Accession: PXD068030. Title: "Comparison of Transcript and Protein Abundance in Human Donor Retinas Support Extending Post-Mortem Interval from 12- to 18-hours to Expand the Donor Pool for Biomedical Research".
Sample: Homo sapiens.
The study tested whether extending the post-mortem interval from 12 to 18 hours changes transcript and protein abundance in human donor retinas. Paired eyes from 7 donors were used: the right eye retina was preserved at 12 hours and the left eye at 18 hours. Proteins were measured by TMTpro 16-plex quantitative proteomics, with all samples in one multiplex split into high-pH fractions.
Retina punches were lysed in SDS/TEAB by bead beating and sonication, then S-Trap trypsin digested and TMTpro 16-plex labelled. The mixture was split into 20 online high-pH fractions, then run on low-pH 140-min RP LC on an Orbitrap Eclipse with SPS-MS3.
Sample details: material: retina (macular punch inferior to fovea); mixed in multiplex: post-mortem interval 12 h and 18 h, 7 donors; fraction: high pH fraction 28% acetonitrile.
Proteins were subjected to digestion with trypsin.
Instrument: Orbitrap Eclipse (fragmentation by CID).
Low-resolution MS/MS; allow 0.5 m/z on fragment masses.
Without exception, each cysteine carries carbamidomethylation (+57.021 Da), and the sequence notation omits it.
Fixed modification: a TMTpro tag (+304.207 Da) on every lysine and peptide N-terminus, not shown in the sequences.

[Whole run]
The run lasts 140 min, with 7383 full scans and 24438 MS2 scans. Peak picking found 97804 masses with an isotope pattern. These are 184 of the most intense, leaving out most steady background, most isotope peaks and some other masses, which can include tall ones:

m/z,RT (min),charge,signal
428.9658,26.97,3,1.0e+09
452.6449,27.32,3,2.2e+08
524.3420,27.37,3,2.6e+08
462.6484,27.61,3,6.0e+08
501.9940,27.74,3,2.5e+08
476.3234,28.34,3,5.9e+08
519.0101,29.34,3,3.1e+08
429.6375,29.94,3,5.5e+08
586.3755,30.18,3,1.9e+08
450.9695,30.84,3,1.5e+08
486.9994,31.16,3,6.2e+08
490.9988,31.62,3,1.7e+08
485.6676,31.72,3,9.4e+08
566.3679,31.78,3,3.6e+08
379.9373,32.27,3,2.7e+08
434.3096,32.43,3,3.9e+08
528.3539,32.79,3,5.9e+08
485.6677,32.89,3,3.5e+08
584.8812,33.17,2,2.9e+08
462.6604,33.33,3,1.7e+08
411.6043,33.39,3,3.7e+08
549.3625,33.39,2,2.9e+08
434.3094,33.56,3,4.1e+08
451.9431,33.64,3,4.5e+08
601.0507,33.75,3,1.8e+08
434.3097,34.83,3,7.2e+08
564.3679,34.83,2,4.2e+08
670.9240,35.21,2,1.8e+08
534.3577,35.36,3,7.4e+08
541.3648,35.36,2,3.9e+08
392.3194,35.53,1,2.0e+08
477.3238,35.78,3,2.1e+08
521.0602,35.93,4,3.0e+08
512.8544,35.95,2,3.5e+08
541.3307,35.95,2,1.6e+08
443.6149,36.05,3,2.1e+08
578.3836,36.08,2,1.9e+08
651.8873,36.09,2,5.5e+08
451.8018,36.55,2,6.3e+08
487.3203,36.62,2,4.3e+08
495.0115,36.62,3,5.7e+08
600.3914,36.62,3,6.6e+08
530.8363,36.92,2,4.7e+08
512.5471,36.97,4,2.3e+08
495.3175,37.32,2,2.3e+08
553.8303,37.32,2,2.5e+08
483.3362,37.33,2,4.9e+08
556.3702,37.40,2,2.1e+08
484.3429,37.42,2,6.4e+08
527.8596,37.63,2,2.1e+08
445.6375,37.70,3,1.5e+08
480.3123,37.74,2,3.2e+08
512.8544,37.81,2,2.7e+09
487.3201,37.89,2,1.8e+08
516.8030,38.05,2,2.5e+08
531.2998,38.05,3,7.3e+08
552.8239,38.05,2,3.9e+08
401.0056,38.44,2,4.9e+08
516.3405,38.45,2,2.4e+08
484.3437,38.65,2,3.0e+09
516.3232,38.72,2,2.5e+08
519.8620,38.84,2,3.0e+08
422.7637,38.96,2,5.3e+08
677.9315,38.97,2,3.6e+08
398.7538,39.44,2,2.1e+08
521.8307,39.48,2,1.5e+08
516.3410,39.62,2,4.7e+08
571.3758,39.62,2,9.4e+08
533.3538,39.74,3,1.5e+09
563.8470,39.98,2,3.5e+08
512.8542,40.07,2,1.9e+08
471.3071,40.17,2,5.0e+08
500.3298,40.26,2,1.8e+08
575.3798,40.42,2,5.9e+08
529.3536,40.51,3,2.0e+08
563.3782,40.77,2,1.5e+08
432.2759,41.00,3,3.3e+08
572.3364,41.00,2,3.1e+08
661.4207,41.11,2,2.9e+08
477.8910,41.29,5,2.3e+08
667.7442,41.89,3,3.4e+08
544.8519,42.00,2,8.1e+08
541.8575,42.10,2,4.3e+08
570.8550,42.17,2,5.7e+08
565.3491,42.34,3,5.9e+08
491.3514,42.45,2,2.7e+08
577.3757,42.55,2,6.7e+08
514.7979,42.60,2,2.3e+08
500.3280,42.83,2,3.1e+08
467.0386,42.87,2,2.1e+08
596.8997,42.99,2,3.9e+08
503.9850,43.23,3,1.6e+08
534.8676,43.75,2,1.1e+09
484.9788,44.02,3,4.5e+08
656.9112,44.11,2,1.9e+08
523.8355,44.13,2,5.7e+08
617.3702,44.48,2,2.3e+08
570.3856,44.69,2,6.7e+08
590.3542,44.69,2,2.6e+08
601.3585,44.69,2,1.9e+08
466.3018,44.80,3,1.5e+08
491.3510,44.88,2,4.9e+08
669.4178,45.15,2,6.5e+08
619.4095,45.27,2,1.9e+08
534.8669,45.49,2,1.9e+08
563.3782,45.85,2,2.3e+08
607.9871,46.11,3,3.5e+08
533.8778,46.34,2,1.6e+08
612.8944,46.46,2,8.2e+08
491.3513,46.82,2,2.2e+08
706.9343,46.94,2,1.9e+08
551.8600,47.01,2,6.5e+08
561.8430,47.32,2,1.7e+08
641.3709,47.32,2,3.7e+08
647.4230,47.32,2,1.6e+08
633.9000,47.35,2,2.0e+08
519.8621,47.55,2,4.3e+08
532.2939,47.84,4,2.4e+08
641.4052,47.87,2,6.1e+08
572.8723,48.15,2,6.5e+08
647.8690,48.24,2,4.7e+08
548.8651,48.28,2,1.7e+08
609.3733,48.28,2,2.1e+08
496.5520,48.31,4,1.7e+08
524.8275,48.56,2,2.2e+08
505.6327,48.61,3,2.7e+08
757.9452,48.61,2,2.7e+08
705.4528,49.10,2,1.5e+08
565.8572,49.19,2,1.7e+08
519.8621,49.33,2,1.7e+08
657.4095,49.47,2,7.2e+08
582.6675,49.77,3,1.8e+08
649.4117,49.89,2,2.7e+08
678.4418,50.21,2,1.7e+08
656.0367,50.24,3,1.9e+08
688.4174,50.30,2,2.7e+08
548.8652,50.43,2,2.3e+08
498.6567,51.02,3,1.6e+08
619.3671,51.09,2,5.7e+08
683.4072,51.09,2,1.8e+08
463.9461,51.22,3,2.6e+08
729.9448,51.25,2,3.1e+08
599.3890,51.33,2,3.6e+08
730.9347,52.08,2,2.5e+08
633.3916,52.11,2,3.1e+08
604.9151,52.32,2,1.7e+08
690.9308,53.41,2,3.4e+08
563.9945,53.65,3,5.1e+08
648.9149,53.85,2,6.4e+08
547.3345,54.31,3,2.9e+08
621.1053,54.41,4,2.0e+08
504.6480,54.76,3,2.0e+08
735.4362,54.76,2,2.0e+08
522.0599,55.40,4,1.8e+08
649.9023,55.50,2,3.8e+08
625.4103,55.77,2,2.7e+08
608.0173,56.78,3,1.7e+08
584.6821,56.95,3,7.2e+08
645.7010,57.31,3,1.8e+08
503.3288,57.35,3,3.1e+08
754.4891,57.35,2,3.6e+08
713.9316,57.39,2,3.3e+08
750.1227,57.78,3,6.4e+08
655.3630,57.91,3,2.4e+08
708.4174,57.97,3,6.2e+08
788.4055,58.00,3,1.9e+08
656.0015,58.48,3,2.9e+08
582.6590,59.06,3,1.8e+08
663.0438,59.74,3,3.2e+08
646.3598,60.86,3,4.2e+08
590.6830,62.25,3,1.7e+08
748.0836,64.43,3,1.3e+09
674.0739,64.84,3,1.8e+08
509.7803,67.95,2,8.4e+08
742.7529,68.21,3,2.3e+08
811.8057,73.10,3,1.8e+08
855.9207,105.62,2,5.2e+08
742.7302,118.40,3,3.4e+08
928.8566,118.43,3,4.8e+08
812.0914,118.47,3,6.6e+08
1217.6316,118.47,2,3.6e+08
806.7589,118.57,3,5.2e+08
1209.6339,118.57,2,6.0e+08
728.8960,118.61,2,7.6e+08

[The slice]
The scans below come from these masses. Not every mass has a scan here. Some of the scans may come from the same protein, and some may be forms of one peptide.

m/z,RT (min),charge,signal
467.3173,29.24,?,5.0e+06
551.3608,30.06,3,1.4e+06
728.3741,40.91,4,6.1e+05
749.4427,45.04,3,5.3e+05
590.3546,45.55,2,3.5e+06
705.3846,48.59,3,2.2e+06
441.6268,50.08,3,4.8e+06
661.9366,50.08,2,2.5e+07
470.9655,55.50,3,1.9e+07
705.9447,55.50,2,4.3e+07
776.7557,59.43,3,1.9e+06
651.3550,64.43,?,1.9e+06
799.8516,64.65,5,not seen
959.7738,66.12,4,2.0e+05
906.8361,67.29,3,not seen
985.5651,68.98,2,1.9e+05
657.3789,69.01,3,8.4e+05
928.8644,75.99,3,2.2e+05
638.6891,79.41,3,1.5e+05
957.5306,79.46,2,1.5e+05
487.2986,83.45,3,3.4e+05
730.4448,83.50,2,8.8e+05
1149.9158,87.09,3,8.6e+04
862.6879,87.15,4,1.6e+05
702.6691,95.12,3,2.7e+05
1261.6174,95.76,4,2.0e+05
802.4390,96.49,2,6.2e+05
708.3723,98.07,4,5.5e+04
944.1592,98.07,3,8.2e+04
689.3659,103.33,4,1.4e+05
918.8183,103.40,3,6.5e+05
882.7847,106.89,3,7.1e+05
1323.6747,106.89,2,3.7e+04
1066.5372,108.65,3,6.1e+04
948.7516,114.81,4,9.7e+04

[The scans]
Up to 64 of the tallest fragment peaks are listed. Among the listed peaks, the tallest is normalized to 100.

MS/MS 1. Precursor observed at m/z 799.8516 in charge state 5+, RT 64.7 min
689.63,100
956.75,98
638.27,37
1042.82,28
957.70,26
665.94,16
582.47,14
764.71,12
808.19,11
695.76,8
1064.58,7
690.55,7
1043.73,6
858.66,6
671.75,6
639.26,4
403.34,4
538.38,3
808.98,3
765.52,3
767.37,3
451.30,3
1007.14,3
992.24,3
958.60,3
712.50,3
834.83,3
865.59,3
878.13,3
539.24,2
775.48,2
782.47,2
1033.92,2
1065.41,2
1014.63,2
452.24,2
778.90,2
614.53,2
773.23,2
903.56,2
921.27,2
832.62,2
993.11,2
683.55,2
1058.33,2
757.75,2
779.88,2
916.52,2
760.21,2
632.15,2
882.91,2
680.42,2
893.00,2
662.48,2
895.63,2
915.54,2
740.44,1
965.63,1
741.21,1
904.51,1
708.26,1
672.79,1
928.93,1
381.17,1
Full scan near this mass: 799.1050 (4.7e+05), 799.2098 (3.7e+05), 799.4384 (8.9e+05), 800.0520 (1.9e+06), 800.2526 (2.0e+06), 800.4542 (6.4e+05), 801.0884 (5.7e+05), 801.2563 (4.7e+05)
Ranking:
* SKPELPPGLSPEATAPVTPSRPEGGEPGLSK 0.99
Protein: Partner of Y14 and mago (PYM1, Q9BRP8)
Assignments:
y18-H2O+++ 689.63
y16++ or b13++ 956.75
y16+++ 638.27
y18++ or b15++ 1042.82
b5++ 582.47
b9++ 764.71
b10++ or y13++ 808.19
y18+++ 695.76
y14++ 858.66
y2 538.38
y1 451.30
b14++ 1007.14
y17++ 992.24

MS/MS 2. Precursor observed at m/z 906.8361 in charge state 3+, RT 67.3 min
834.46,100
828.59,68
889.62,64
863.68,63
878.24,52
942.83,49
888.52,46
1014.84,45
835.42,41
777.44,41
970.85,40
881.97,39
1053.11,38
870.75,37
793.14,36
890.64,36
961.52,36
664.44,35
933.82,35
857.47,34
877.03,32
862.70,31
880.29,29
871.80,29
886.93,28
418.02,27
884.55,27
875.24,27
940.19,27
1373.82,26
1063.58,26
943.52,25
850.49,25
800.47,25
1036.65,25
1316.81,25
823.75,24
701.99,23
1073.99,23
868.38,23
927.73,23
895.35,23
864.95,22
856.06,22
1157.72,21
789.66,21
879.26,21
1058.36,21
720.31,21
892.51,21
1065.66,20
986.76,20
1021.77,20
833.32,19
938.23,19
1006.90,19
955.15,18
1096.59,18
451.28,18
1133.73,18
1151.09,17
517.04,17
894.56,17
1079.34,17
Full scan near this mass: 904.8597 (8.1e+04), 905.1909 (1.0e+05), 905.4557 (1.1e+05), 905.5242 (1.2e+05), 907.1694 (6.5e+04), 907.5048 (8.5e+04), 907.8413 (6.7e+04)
Ranking:
* ISASGPESLLGGPGGASAAPAAGSK 0.90
Protein: Inner nuclear membrane protein Man1 (LEMD3, Q9Y2U8)
Assignments:
y6 834.46
b16++ 828.59
y6 iso1 835.42
b15++ 793.14
y18++ 886.93
y6++ or b1 418.02
b12 1373.82
y9 1063.58
b11 1316.81
y14++ 701.99
y1 451.28
y24++ 1151.09

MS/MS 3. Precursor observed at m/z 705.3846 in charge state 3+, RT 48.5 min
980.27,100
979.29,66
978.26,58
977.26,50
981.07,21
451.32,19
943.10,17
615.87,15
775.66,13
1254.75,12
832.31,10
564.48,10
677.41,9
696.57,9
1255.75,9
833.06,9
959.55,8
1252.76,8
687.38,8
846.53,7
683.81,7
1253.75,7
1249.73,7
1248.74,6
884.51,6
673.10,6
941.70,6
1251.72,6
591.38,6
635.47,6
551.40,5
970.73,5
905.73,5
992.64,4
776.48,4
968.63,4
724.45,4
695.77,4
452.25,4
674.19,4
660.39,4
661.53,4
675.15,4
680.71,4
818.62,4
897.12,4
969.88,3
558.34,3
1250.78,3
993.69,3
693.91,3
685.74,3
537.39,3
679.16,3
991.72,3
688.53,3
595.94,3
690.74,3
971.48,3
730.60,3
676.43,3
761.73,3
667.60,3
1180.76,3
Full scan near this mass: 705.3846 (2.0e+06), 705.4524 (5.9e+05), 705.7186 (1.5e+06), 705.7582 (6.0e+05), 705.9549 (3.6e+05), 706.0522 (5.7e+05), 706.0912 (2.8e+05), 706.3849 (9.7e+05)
Ranking:
* KGCFECCIK 0.90
Protein: Neuronal membrane glycoprotein M6-a (GPM6A, P51674) (or a close relative)
Assignments:
y1 451.32
b5++ 615.87
b8++ 832.31
y2 564.48
y4 884.51
b4++ 551.40
y3 724.45
y1 iso1 452.25

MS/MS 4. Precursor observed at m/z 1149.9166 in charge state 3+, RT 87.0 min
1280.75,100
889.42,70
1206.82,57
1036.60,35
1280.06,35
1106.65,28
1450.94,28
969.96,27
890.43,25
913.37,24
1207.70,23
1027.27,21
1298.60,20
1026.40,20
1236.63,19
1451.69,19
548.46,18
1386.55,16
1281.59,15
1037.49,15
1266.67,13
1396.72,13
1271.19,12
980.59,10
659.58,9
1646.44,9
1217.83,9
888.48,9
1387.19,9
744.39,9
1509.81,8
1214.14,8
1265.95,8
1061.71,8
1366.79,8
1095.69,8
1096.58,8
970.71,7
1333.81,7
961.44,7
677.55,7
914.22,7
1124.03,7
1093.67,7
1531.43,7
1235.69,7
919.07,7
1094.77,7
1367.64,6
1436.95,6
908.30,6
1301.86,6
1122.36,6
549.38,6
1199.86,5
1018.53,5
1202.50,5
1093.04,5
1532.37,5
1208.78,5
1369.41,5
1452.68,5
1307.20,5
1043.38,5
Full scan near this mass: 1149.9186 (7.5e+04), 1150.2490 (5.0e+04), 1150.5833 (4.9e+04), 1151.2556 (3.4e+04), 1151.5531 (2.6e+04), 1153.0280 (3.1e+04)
Ranking:
* LYYHVLGTDQSEDILCAEFPDEPK 0.99
Protein: Prolyl endopeptidase (PREP, P48147)
Assignments:
y5 889.42
b18++ 1206.82
y6 1036.60
b19++ 1280.06
b16++ 1106.65
b22++ 1450.94
b14++ 969.96
y5 iso1 890.43
b13++ 913.37
b15++ 1026.40
y8 1236.63
y2 548.46
b21++ 1386.55
y6 iso1 1037.49
y9 1396.72
b19-H2O++ 1271.19
b5 980.59
b3 744.39
y10 1509.81
b9 1366.79
y3 677.55
b6 1093.67
b9 iso1 1367.64
y2 iso1 549.38

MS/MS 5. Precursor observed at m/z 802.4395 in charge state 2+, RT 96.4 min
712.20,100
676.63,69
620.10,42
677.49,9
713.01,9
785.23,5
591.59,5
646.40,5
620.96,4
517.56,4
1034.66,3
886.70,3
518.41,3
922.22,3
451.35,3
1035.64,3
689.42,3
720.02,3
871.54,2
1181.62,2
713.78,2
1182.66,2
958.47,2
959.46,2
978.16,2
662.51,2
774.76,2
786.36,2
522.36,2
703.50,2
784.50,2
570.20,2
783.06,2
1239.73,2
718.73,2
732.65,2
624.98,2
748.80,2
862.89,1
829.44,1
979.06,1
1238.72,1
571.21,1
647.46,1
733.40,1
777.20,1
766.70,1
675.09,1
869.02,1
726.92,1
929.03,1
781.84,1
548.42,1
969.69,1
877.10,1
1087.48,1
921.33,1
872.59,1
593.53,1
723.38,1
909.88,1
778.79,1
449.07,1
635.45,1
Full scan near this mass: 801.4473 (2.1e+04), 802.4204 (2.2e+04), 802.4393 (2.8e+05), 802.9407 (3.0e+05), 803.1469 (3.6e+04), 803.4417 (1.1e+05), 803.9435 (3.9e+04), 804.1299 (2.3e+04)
Ranking:
* VIEPQYFGLAY 0.80
Protein: Leucine-rich PPR motif-containing protein, mitochondrial (LRPPRC, P42704), if the peptide is right
Assignments:
b3 646.40
b6 1034.66
b5 871.54
b7 1181.62
y8 958.47
b3 iso1 647.46
b5 iso1 872.59

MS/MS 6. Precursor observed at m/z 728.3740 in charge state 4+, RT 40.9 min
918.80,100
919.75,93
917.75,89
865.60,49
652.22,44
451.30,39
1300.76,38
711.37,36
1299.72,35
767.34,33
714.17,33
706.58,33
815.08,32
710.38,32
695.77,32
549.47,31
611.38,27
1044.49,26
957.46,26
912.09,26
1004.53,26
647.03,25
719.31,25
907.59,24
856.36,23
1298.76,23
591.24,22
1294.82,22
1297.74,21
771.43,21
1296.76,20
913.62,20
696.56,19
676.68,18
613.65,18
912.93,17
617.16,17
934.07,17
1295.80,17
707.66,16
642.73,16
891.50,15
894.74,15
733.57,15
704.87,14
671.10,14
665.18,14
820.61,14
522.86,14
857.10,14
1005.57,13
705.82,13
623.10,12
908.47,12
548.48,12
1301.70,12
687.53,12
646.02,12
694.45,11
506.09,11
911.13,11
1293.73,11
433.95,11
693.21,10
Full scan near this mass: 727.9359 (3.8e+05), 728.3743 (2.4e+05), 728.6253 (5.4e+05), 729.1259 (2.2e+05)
Ranking:
* KEACPTGLYTHSGECCK 0.99
Protein: Tumor necrosis factor receptor superfamily member 16 (NGFR, P08138)
Assignments:
b10++ 865.60
b12+++ 652.22
y1 451.30
b14+++ 714.17
b9++ 815.08
b4++ 549.47
y2 611.38
y6 1044.49
y5 957.46
y13++ 907.59
y3 771.43
b11++ 934.07
b8++ 733.57
y6++ 522.86
b2++ 433.95

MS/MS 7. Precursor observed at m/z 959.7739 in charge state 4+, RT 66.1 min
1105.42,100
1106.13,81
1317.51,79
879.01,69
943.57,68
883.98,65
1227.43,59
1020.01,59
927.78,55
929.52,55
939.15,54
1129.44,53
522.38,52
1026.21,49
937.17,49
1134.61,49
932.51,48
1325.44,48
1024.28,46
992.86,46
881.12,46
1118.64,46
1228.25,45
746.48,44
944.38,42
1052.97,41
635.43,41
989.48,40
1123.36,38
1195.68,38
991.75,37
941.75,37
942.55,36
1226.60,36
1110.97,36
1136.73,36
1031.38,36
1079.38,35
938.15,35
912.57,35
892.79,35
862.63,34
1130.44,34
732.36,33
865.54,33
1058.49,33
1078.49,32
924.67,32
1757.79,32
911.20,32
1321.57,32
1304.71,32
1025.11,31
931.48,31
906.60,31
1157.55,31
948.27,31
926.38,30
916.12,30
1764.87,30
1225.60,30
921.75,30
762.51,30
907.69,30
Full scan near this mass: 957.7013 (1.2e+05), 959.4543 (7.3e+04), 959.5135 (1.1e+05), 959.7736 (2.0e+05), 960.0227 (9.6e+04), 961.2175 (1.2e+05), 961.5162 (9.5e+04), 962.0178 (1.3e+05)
Ranking:
* MPNVPNTQPAIM(ox)KPTEEHPAYTQIAK at M+1 0.90
Protein: Secretory carrier-associated membrane protein 1 (SCAMP1, O15126)
Assignments:
y18+++ 883.98
y2 522.38
y18++ 1325.44
b13++ 1024.28
b4 746.48
y3 635.43
b15++ 1123.36
y8 1195.68
y14++ 1110.97
b7 1058.49

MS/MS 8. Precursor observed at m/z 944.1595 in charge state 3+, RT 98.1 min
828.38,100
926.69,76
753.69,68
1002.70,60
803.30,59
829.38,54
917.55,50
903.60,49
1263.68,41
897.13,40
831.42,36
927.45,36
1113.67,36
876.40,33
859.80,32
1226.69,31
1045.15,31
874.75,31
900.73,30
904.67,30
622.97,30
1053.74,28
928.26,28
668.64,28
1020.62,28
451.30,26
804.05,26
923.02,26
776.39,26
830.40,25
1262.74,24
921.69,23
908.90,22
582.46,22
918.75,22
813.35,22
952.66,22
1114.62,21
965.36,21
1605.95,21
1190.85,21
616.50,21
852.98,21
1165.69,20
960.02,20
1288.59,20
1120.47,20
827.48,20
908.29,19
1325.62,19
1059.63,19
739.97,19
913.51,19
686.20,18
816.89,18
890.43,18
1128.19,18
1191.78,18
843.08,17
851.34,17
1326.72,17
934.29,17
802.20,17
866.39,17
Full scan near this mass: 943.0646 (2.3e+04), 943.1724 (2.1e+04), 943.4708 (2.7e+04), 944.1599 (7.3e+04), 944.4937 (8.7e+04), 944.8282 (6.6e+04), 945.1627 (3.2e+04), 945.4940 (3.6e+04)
Ranking:
* VLVCGGDGTVGWVLDAVDDM(ox)K 0.99
Protein: Diacylglycerol kinase epsilon (DGKE, P52429)
Assignments:
y4 828.38
b12++ 753.69
b13++ 803.30
y4 iso1 829.38
y7 1113.67
b14++ 859.80
y8 1226.69
b10-H2O++ 622.97
y1 451.30
b4 776.39
b10 1262.74
b16++ 952.66
y7 iso1 1114.62
b20++ 1190.85
b3 616.50
b15-H2O++ 908.29
y9 1325.62
b18++ 1059.63
y14++ 913.51
b6 890.43
y9 iso1 1326.72

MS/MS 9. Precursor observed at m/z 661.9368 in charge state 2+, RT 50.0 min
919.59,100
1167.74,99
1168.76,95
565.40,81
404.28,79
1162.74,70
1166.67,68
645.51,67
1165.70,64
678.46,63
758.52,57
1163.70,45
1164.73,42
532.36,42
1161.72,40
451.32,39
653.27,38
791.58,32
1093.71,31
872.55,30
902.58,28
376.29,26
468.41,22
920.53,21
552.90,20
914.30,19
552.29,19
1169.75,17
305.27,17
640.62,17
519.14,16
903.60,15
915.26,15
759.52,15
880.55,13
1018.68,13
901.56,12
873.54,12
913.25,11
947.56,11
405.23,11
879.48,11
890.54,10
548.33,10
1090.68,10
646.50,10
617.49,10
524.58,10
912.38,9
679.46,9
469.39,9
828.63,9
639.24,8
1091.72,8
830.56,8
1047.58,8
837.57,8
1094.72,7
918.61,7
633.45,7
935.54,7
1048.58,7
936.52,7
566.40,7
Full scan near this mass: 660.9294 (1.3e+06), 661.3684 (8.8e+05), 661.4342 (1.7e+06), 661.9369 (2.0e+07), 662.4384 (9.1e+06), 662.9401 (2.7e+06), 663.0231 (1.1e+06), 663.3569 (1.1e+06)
Ranking:
* AGVLVQK 0.95
Protein: Helicase ARIP4 (RAD54L2, Q9Y4B4)
Assignments:
b4 645.51
y3 678.46
b3 532.36
y1 451.32
parent-H2O++ 653.27
y4 791.58
b6 872.55
b1 376.29
y6 947.56
y5 890.54
b4 iso1 646.50
a4 617.49
y3 iso1 679.46

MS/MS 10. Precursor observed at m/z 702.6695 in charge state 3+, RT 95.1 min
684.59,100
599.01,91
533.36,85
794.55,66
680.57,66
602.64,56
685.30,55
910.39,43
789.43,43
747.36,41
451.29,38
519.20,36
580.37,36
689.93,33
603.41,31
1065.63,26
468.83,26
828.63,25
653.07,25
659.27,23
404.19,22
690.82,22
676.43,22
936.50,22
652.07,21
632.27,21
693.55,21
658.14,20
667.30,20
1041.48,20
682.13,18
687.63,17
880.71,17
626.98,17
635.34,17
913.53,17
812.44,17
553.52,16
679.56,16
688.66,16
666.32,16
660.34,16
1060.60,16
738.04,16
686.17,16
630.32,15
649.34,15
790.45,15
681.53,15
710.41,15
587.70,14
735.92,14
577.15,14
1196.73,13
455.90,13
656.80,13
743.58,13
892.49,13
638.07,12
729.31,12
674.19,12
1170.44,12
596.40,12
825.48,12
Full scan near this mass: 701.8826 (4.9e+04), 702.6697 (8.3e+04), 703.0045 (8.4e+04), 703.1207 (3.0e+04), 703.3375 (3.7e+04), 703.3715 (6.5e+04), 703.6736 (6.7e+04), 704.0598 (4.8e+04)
Ranking:
* LNWAFEMYDLDGDGR 0.99
Protein: Hippocalcin-like protein 4 (HPCAL4, Q9UM19)
Assignments:
b7++ 599.01
b10++ 794.55
b8++ 680.57
y8 910.39
b4 789.43
y7 747.36
y5 519.20
b6 1065.63
y11++ 659.27
y4 404.19
b5 936.50
y6 632.27
y9 1041.48
b12++ 880.71
b9++ 738.04
b4 iso1 790.45
y8++ 455.90
y10 1170.44

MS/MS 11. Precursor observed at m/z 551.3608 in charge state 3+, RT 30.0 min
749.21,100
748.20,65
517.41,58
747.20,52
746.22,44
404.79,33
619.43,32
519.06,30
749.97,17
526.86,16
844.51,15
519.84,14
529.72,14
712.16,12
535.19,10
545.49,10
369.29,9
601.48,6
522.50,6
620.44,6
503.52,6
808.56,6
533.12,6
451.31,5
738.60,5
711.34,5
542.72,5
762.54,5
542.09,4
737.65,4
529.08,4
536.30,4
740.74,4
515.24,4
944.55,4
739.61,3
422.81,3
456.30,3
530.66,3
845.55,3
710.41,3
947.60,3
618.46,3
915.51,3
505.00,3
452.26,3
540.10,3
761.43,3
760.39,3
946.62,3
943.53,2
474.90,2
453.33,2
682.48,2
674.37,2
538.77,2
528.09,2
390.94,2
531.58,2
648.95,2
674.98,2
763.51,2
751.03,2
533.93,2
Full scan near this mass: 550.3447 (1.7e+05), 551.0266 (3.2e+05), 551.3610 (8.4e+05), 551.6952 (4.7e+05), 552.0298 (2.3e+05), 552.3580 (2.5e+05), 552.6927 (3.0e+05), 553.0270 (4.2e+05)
Ranking:
* KAPQPAK 0.99
Protein: Protein deacetylase HDAC6 (HDAC6, Q9UBN7)
Assignments:
b4++ 517.41
b2++ 404.79
y3 619.43
y5 844.51
parent-H2O+++ 545.49
b1++ 369.29
y3 iso1 620.44
b2 808.56
y1 451.31
y5++ 422.81
y5 iso1 845.55
y6 915.51

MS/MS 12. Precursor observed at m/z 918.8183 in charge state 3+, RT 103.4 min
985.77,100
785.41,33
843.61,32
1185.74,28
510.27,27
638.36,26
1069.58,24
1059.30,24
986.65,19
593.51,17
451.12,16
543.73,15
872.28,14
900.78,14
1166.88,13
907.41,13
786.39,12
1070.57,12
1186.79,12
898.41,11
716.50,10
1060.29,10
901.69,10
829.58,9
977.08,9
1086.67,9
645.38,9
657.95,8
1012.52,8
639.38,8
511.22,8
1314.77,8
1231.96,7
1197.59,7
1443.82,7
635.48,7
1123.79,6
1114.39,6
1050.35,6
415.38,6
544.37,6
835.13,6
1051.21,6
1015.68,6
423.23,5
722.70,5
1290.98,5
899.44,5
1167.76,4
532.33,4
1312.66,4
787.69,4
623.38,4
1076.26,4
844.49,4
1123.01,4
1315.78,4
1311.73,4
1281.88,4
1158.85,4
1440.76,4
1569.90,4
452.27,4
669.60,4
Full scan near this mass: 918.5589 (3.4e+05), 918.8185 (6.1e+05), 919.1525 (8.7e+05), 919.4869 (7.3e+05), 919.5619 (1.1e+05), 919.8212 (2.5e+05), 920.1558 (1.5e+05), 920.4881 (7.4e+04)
Ranking:
* QVIALADAVEENQGNLFQSFTR 0.99
Protein: Protein PTHB1 (BBS9, Q3SYG4)
Assignments:
b16++ 985.77
y6 785.41
b13++ 843.61
b9 1185.74
y4 510.27
y5 638.36
y9 1069.58
b17++ 1059.30
b9++ 593.51
b14++ 872.28
b19++ 1166.88
y6 iso1 786.39
y9 iso1 1070.57
b9 iso1 1186.79
y7 898.41
b4 716.50
b5 829.58
b8 1086.67
b3 645.38
b10++ 657.95
y8 1012.52
y5 iso1 639.38
y4 iso1 511.22
b10 1314.77
y10 1197.59
b11 1443.82
b7 1015.68
y3 423.23
y7 iso1 899.44
b2 532.33
b10 iso1 1315.78
y11 1311.73
b21-H2O++ 1281.88
y12 1440.76
y13 1569.90

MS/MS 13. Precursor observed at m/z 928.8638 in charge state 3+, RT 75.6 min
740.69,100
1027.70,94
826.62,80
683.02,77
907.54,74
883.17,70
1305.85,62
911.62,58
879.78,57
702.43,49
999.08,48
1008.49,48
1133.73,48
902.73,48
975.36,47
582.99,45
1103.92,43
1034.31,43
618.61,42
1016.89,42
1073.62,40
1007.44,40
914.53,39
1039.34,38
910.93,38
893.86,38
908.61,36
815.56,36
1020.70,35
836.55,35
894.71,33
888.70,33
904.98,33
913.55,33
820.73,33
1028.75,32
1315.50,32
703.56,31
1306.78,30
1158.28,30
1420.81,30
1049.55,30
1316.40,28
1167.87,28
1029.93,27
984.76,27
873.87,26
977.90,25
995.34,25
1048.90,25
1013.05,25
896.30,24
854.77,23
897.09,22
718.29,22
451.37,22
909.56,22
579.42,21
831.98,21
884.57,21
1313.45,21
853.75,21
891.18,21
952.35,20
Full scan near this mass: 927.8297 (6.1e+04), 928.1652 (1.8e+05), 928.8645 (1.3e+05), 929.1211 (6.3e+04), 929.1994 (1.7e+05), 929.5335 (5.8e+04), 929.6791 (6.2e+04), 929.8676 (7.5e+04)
Ranking:
* GLGAVILVHAEN(deam)GDLIAQEQK 0.95
Protein: Dihydropyrimidinase-related protein 1 (CRMP1, Q14194)
Assignments:
b12++ 740.69
b8 1027.70
b14++ 826.62
b11++ 683.02
y5 907.54
b15++ 883.17
y9 1305.85
y13++ 879.78
b5 702.43
y7 1133.73
b17++ 975.36
b9++ 582.99
b19++ 1103.92
b10++ 618.61
b18++ 1039.34
y5 iso1 908.61
b6 815.56
y6 1020.70
y4 836.55
b8 iso1 1028.75
y9 iso1 1306.78
y10 1420.81
b20++ 1167.87
y1 451.37
y2 579.42

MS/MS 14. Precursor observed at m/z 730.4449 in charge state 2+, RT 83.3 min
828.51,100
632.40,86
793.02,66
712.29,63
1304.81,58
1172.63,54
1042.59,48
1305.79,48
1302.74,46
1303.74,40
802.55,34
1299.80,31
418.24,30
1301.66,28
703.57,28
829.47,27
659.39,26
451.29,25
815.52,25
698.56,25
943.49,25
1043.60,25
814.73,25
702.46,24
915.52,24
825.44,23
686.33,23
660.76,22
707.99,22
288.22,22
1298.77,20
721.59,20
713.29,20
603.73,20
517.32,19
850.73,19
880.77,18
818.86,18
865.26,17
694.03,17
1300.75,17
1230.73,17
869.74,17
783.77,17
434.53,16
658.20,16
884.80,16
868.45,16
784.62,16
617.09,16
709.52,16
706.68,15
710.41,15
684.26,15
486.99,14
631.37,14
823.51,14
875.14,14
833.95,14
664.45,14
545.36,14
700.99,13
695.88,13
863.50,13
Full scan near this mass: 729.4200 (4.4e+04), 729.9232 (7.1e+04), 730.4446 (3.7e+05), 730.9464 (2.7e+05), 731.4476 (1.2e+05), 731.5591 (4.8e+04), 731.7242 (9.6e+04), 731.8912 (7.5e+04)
Ranking:
* LVDAVLGAEIR 0.99
Protein: Protein deacetylase HDAC6 (HDAC6, Q9UBN7)
Assignments:
y8 828.51
b3 632.40
b9 1172.63
y10 1042.59
b5 802.55
b1 418.24
y8 iso1 829.47
y9 943.49
b6 915.52
y2 288.22
parent-H2O++ 721.59
b2 517.32
y5 545.36

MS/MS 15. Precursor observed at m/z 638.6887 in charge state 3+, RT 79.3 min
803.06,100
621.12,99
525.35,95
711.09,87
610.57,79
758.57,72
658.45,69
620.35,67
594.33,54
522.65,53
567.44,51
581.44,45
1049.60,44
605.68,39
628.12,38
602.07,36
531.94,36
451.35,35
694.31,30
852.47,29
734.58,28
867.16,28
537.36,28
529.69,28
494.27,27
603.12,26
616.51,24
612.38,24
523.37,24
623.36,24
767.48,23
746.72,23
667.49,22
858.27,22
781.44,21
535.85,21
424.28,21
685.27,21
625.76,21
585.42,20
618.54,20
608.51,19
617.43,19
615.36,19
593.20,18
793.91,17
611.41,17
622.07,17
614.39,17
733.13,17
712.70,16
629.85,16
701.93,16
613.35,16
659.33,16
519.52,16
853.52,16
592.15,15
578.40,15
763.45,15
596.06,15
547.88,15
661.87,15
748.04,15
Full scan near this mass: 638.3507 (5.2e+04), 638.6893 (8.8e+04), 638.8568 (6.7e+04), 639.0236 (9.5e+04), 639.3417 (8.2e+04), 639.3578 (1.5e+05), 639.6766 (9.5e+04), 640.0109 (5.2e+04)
Ranking:
* QVTITGSAASISLAQY 0.90
Protein: Poly(rC)-binding protein 1 (PCBP1, Q15365) (or a close relative)
Assignments:
b14++ 803.06
b12++ 711.09
b13-H2O++ 758.57
b11-H2O++ 658.45
b9++ 567.44
y5 581.44
b10-H2O++ 602.07
b8++ 531.94
y6 694.31
y8 852.47
b15++ 867.16
y4 494.27
b13++ 767.48
b11++ 667.49
y7 781.44
b3-H2O 615.36
y8 iso1 853.52
y7-H2O 763.45

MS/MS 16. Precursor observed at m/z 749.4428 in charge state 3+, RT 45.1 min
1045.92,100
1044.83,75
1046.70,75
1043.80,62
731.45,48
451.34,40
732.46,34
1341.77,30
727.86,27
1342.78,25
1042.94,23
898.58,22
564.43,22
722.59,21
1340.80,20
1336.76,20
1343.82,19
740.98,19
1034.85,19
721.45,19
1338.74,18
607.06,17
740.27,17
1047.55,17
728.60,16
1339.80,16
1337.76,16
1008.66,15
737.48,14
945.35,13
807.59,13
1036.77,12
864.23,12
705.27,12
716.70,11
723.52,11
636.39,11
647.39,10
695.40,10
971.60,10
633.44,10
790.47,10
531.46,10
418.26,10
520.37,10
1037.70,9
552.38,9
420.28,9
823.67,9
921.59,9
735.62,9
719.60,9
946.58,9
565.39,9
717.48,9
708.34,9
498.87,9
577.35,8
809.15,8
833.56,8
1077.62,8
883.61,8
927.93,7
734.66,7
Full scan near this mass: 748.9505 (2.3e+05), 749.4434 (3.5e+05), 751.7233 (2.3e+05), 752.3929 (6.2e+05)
Ranking:
* SQIGNTESELKK 0.90
Protein: Ganglioside-induced differentiation-associated protein 1 (GDAP1, Q8TB36)
Assignments:
y1 451.34
y6 1341.77
y6 iso1 1342.78
b11++ 898.58
y5++ 607.06
y9++ 807.59
y10++ 864.23
b3 633.44
b2 520.37
y2 883.61
y11++ 927.93

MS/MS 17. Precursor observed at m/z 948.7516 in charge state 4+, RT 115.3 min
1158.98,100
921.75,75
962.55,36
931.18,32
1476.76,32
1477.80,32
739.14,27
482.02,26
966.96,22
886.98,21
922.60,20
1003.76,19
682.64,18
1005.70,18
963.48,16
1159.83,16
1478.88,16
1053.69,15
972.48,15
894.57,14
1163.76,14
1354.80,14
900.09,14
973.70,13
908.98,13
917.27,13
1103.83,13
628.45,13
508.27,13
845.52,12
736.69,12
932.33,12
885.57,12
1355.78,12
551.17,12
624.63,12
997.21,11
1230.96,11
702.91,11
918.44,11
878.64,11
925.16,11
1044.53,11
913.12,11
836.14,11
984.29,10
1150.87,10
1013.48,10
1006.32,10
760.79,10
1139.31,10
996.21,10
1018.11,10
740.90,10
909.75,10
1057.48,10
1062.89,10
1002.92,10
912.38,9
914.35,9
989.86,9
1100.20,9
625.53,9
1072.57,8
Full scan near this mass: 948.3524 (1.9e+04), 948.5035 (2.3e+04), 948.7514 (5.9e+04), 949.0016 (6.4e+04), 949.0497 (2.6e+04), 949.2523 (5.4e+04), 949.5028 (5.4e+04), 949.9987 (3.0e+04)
Ranking:
* YEFDIEFDIPITYPTTAPEIAVPELDGK 0.90
Protein: Ubiquitin-fold modifier-conjugating enzyme 1 (UFC1, Q9Y3C8)
Assignments:
y19++ 1158.98
y15++ 921.75
y6 962.55
b9 1476.76
b9 iso1 1477.80
y6++ 482.02
y6 iso1 963.48
y17++ 1053.69
b5 972.48
y2 508.27
y11++ or y4 736.69
y7-NH3 or y17-H2O++ 1044.53
y16++ 1002.92

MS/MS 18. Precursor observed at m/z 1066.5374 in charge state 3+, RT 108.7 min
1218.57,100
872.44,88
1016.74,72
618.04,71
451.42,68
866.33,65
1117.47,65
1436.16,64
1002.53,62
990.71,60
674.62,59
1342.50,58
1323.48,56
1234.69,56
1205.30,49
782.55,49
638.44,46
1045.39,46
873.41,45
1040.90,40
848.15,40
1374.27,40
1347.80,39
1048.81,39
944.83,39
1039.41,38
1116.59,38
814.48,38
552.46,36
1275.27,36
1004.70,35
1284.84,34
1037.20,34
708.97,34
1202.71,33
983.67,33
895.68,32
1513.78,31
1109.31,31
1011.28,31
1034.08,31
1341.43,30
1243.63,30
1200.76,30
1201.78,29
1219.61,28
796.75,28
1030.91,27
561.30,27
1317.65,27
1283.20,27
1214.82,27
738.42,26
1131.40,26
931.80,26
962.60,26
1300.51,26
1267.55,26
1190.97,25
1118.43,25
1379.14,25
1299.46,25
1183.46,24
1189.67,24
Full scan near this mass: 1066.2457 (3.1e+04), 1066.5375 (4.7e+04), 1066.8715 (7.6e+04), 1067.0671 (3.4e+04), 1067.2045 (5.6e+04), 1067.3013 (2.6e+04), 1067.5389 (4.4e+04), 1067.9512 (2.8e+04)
Ranking:
* YGLPDSLAILSEMGEVTDGMM(ox)DTK 0.85
* YGLPDSLAILSEMGEVTDGM(ox)MDTK 0.15
Protein: PAT complex subunit CCDC47 (CCDC47, Q96A33)
Assignments, taking the likeliest candidate:
y8 1218.57
y1 451.42
y7 1117.47
y6 1002.53
b16++ 990.71
b9 1234.69
b12++ 782.55
b3 638.44
b13++ 848.15
b23++ 1374.27
b10 1347.80
y16++ 1039.41
y4 814.48
y2 552.46
y8 iso1 1219.61
b8++ 561.30
y9 1317.65
y18++ 1131.40
y7 iso1 1118.43

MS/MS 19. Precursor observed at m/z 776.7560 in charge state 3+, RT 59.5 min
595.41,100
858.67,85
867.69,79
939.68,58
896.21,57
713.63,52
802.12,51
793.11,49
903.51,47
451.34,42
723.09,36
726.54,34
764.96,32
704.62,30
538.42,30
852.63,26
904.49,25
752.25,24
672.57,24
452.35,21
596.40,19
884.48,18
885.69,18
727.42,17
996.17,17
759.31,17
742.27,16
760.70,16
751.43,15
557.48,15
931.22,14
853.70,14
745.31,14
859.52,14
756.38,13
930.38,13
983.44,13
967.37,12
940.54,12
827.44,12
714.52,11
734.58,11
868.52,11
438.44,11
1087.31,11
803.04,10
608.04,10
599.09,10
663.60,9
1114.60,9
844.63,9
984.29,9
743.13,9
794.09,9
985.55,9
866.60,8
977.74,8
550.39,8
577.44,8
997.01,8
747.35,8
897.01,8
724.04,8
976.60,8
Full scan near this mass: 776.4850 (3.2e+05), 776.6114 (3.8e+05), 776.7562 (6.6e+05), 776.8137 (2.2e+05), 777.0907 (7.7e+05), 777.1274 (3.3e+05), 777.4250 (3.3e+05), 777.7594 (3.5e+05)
Ranking:
* HGFSGIPITETGTMGSK 0.99
Protein: Inosine-5'-monophosphate dehydrogenase 1 (IMPDH1, P20839)
Assignments:
y3 595.41
b14-H2O++ 858.67
b14++ 867.69
b16++ 939.68
b15++ 896.21
y11++ 713.63
b13++ 802.12
b13-H2O++ 793.11
b6 903.51
y1 451.34
b11++ 723.09
y4 726.54
y2 538.42
b6 iso1 904.49
b10++ 672.57
y3 iso1 596.40
y6 884.48
y4 iso1 727.42
b12++ 751.43
b8++ 557.48
y5 827.44
b9++ 608.04
y8 1114.60
y7 985.55
y3-H2O 577.44

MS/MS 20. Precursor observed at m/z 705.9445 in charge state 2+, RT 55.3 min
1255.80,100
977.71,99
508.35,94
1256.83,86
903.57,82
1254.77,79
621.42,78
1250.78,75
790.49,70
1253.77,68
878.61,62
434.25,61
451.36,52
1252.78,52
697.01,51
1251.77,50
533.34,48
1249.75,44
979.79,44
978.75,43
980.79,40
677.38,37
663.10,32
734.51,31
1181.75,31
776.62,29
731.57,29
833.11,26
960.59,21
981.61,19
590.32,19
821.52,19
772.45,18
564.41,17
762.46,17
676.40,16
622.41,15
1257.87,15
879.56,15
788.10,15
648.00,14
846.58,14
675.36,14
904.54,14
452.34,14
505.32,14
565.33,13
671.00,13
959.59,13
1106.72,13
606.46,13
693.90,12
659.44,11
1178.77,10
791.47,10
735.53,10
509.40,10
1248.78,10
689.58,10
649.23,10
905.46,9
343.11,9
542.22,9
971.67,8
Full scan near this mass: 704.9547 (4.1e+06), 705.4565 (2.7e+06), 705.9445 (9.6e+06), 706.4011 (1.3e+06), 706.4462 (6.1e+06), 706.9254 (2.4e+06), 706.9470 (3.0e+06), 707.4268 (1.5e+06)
Ranking:
* EVGSIIGK 0.99
Protein: Poly(rC)-binding protein 1 (PCBP1, Q15365) (or a close relative)
Assignments:
y7 977.71
y2 508.35
b6 903.57
y3 621.42
b5 790.49
y6 878.61
b1 434.25
y1 451.36
parent-H2O++ 697.01
b2 533.34
y7 iso1 978.75
b4 677.38
y4 734.51
b7 960.59
b3 590.32
y5 821.52
b5-H2O 772.45
a5 762.46
y3 iso1 622.41
y6 iso1 879.56
b6 iso1 904.54
y1 iso1 452.34
a2 505.32
y7-H2O 959.59
b4-H2O 659.44
b5 iso1 791.47
y4 iso1 735.53
y2 iso1 509.40

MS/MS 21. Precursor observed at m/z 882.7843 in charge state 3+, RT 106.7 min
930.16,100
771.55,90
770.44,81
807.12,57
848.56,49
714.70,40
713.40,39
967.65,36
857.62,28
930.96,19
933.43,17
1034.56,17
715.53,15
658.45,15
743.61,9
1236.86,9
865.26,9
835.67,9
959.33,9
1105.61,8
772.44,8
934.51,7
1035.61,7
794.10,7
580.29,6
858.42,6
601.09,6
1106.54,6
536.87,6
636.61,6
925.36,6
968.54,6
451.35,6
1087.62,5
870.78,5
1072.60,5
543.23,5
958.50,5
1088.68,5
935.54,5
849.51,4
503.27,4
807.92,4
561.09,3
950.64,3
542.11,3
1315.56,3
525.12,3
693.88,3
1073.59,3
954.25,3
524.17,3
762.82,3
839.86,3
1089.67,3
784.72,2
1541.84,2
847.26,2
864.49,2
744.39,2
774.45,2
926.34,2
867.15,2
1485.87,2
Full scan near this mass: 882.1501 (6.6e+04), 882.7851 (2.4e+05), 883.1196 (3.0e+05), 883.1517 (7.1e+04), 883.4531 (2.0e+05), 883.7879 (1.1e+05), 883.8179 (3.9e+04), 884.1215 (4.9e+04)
Ranking:
* SFEADAFQDLLATYGPLDNVR 0.99
Protein: N-acetylglucosamine-6-phosphate deacetylase (AMDHD2, Q9Y303)
Assignments:
b14-H2O++ 930.16
b11++ 771.55
y7 770.44
b12++ 807.12
b13-H2O++ 848.56
b10++ 714.70
y6 713.40
b15++ 967.65
b13++ 857.62
y8 933.43
y9 1034.56
b9++ 658.45
b20++ 1236.86
y10 1105.61
y8 iso1 934.51
y9 iso1 1035.61
y10 iso1 1106.54
b6 925.36
y10-H2O 1087.62
b15-H2O++ 958.50
y10-H2O iso1 1088.68
y4 503.27
b9 1315.56
b11 1541.84
b6 iso1 926.34

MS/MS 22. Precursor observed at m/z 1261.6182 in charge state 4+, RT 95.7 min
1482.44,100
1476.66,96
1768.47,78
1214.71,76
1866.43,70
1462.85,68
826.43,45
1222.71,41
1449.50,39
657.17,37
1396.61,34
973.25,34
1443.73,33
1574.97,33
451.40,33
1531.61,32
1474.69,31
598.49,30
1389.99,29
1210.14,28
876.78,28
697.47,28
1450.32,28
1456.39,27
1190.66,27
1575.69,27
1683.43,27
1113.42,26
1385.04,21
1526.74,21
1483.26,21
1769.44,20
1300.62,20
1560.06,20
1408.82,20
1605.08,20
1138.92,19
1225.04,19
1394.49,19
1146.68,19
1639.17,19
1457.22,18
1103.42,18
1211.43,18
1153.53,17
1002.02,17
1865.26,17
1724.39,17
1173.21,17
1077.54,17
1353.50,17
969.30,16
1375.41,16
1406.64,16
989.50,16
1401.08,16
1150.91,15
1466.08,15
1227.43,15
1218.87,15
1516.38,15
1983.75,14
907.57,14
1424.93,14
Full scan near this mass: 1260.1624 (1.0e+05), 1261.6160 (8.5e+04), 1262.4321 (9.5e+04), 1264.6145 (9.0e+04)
Ranking: unassigned

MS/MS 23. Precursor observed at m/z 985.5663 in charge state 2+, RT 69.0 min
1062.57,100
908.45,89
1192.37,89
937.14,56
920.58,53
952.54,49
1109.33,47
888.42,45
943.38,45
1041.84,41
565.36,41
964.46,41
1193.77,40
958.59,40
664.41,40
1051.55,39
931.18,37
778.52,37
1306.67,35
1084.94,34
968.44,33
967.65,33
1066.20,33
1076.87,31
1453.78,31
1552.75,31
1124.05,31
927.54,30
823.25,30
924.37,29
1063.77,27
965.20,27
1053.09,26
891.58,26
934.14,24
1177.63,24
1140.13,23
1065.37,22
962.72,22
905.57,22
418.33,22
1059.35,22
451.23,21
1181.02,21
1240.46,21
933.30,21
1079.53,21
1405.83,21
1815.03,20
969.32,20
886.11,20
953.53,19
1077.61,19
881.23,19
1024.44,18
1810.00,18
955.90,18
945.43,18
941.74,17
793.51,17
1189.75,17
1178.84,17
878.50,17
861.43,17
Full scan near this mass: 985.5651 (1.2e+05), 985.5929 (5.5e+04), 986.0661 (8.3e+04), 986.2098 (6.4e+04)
Ranking:
* IVFEDGNINVNK 0.99
Protein: Dihydropyrimidinase-related protein 1 (CRMP1, Q14194)
Assignments:
y7 1062.57
b5 908.45
y2 565.36
y3 or b3 664.41
y4 778.52
y9 1306.67
y10 1453.78
y11 1552.75
y7 iso1 1063.77
y5 891.58
y8 1177.63
b1 418.33
y1 451.23
b7 1079.53
b10 1405.83
b4 793.51

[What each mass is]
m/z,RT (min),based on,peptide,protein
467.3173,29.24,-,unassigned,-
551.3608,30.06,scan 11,KAPQPAK,HDAC6
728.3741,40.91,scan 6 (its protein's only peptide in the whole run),KEACPTGLYTHSGECCK,NGFR (rests on one peptide)
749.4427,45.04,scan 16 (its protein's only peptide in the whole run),SQIGNTESELKK,GDAP1 (rests on one peptide)
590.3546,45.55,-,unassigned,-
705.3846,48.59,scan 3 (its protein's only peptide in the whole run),KGCFECCIK,GPM6A (or a close relative) (rests on one peptide)
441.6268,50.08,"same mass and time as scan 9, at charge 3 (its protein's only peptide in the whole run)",AGVLVQK,RAD54L2 (rests on one peptide)
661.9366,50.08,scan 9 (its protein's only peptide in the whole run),AGVLVQK,RAD54L2 (rests on one peptide)
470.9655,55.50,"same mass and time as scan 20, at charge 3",EVGSIIGK,PCBP1 (or a close relative)
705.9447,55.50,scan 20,EVGSIIGK,PCBP1 (or a close relative)
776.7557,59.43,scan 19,HGFSGIPITETGTMGSK,IMPDH1
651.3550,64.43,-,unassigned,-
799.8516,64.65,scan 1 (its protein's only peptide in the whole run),SKPELPPGLSPEATAPVTPSRPEGGEPGLSK,PYM1 (rests on one peptide)
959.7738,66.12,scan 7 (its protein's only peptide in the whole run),MPNVPNTQPAIM(ox)KPTEEHPAYTQIAK at M+1,SCAMP1 (rests on one peptide)
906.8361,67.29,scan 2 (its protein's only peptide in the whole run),ISASGPESLLGGPGGASAAPAAGSK,LEMD3 (rests on one peptide)
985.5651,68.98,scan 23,IVFEDGNINVNK,CRMP1
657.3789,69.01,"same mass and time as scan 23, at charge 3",IVFEDGNINVNK,CRMP1
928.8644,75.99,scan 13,GLGAVILVHAEN(deam)GDLIAQEQK,CRMP1
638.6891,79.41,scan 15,QVTITGSAASISLAQY,PCBP1 (or a close relative)
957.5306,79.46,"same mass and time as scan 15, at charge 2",QVTITGSAASISLAQY,PCBP1 (or a close relative)
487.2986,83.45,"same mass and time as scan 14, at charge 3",LVDAVLGAEIR,HDAC6
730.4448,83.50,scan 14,LVDAVLGAEIR,HDAC6
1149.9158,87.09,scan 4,LYYHVLGTDQSEDILCAEFPDEPK,PREP
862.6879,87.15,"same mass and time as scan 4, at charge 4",LYYHVLGTDQSEDILCAEFPDEPK,PREP
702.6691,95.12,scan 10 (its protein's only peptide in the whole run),LNWAFEMYDLDGDGR,HPCAL4 (rests on one peptide)
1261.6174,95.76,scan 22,unassigned,-
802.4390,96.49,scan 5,VIEPQYFGLAY (uncertain),"LRPPRC, if the peptide is right"
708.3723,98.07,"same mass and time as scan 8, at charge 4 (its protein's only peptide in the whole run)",VLVCGGDGTVGWVLDAVDDM(ox)K,DGKE (rests on one peptide)
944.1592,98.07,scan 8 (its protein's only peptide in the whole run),VLVCGGDGTVGWVLDAVDDM(ox)K,DGKE (rests on one peptide)
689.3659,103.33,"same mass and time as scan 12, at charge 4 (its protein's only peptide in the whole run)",QVIALADAVEENQGNLFQSFTR,BBS9 (rests on one peptide)
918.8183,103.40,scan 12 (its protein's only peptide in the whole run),QVIALADAVEENQGNLFQSFTR,BBS9 (rests on one peptide)
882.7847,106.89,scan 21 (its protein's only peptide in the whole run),SFEADAFQDLLATYGPLDNVR,AMDHD2 (rests on one peptide)
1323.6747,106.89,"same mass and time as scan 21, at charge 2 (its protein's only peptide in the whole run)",SFEADAFQDLLATYGPLDNVR,AMDHD2 (rests on one peptide)
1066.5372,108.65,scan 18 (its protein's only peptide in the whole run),YGLPDSLAILSEMGEVTDGMM(ox)DTK (site uncertain),CCDC47 (rests on one peptide)
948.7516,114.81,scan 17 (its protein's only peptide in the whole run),YEFDIEFDIPITYPTTAPEIAVPELDGK,UFC1 (rests on one peptide)

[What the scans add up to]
- Scans 11 and 14: 2 peptides of Protein deacetylase HDAC6 (HDAC6, Q9UBN7). These scans cover residues 194-204 and 854-860 of its 1215 residues.
- Scans 13 and 23: 2 peptides of Dihydropyrimidinase-related protein 1 (CRMP1, Q14194). These scans cover residues 190-210 and 452-463 of its 572 residues.
- Scans 15 and 20: 2 peptides of Poly(rC)-binding protein 1 (PCBP1, Q15365). These scans cover residues 24-31 and 326-341 of its 356 residues. Each could also come from a close relative.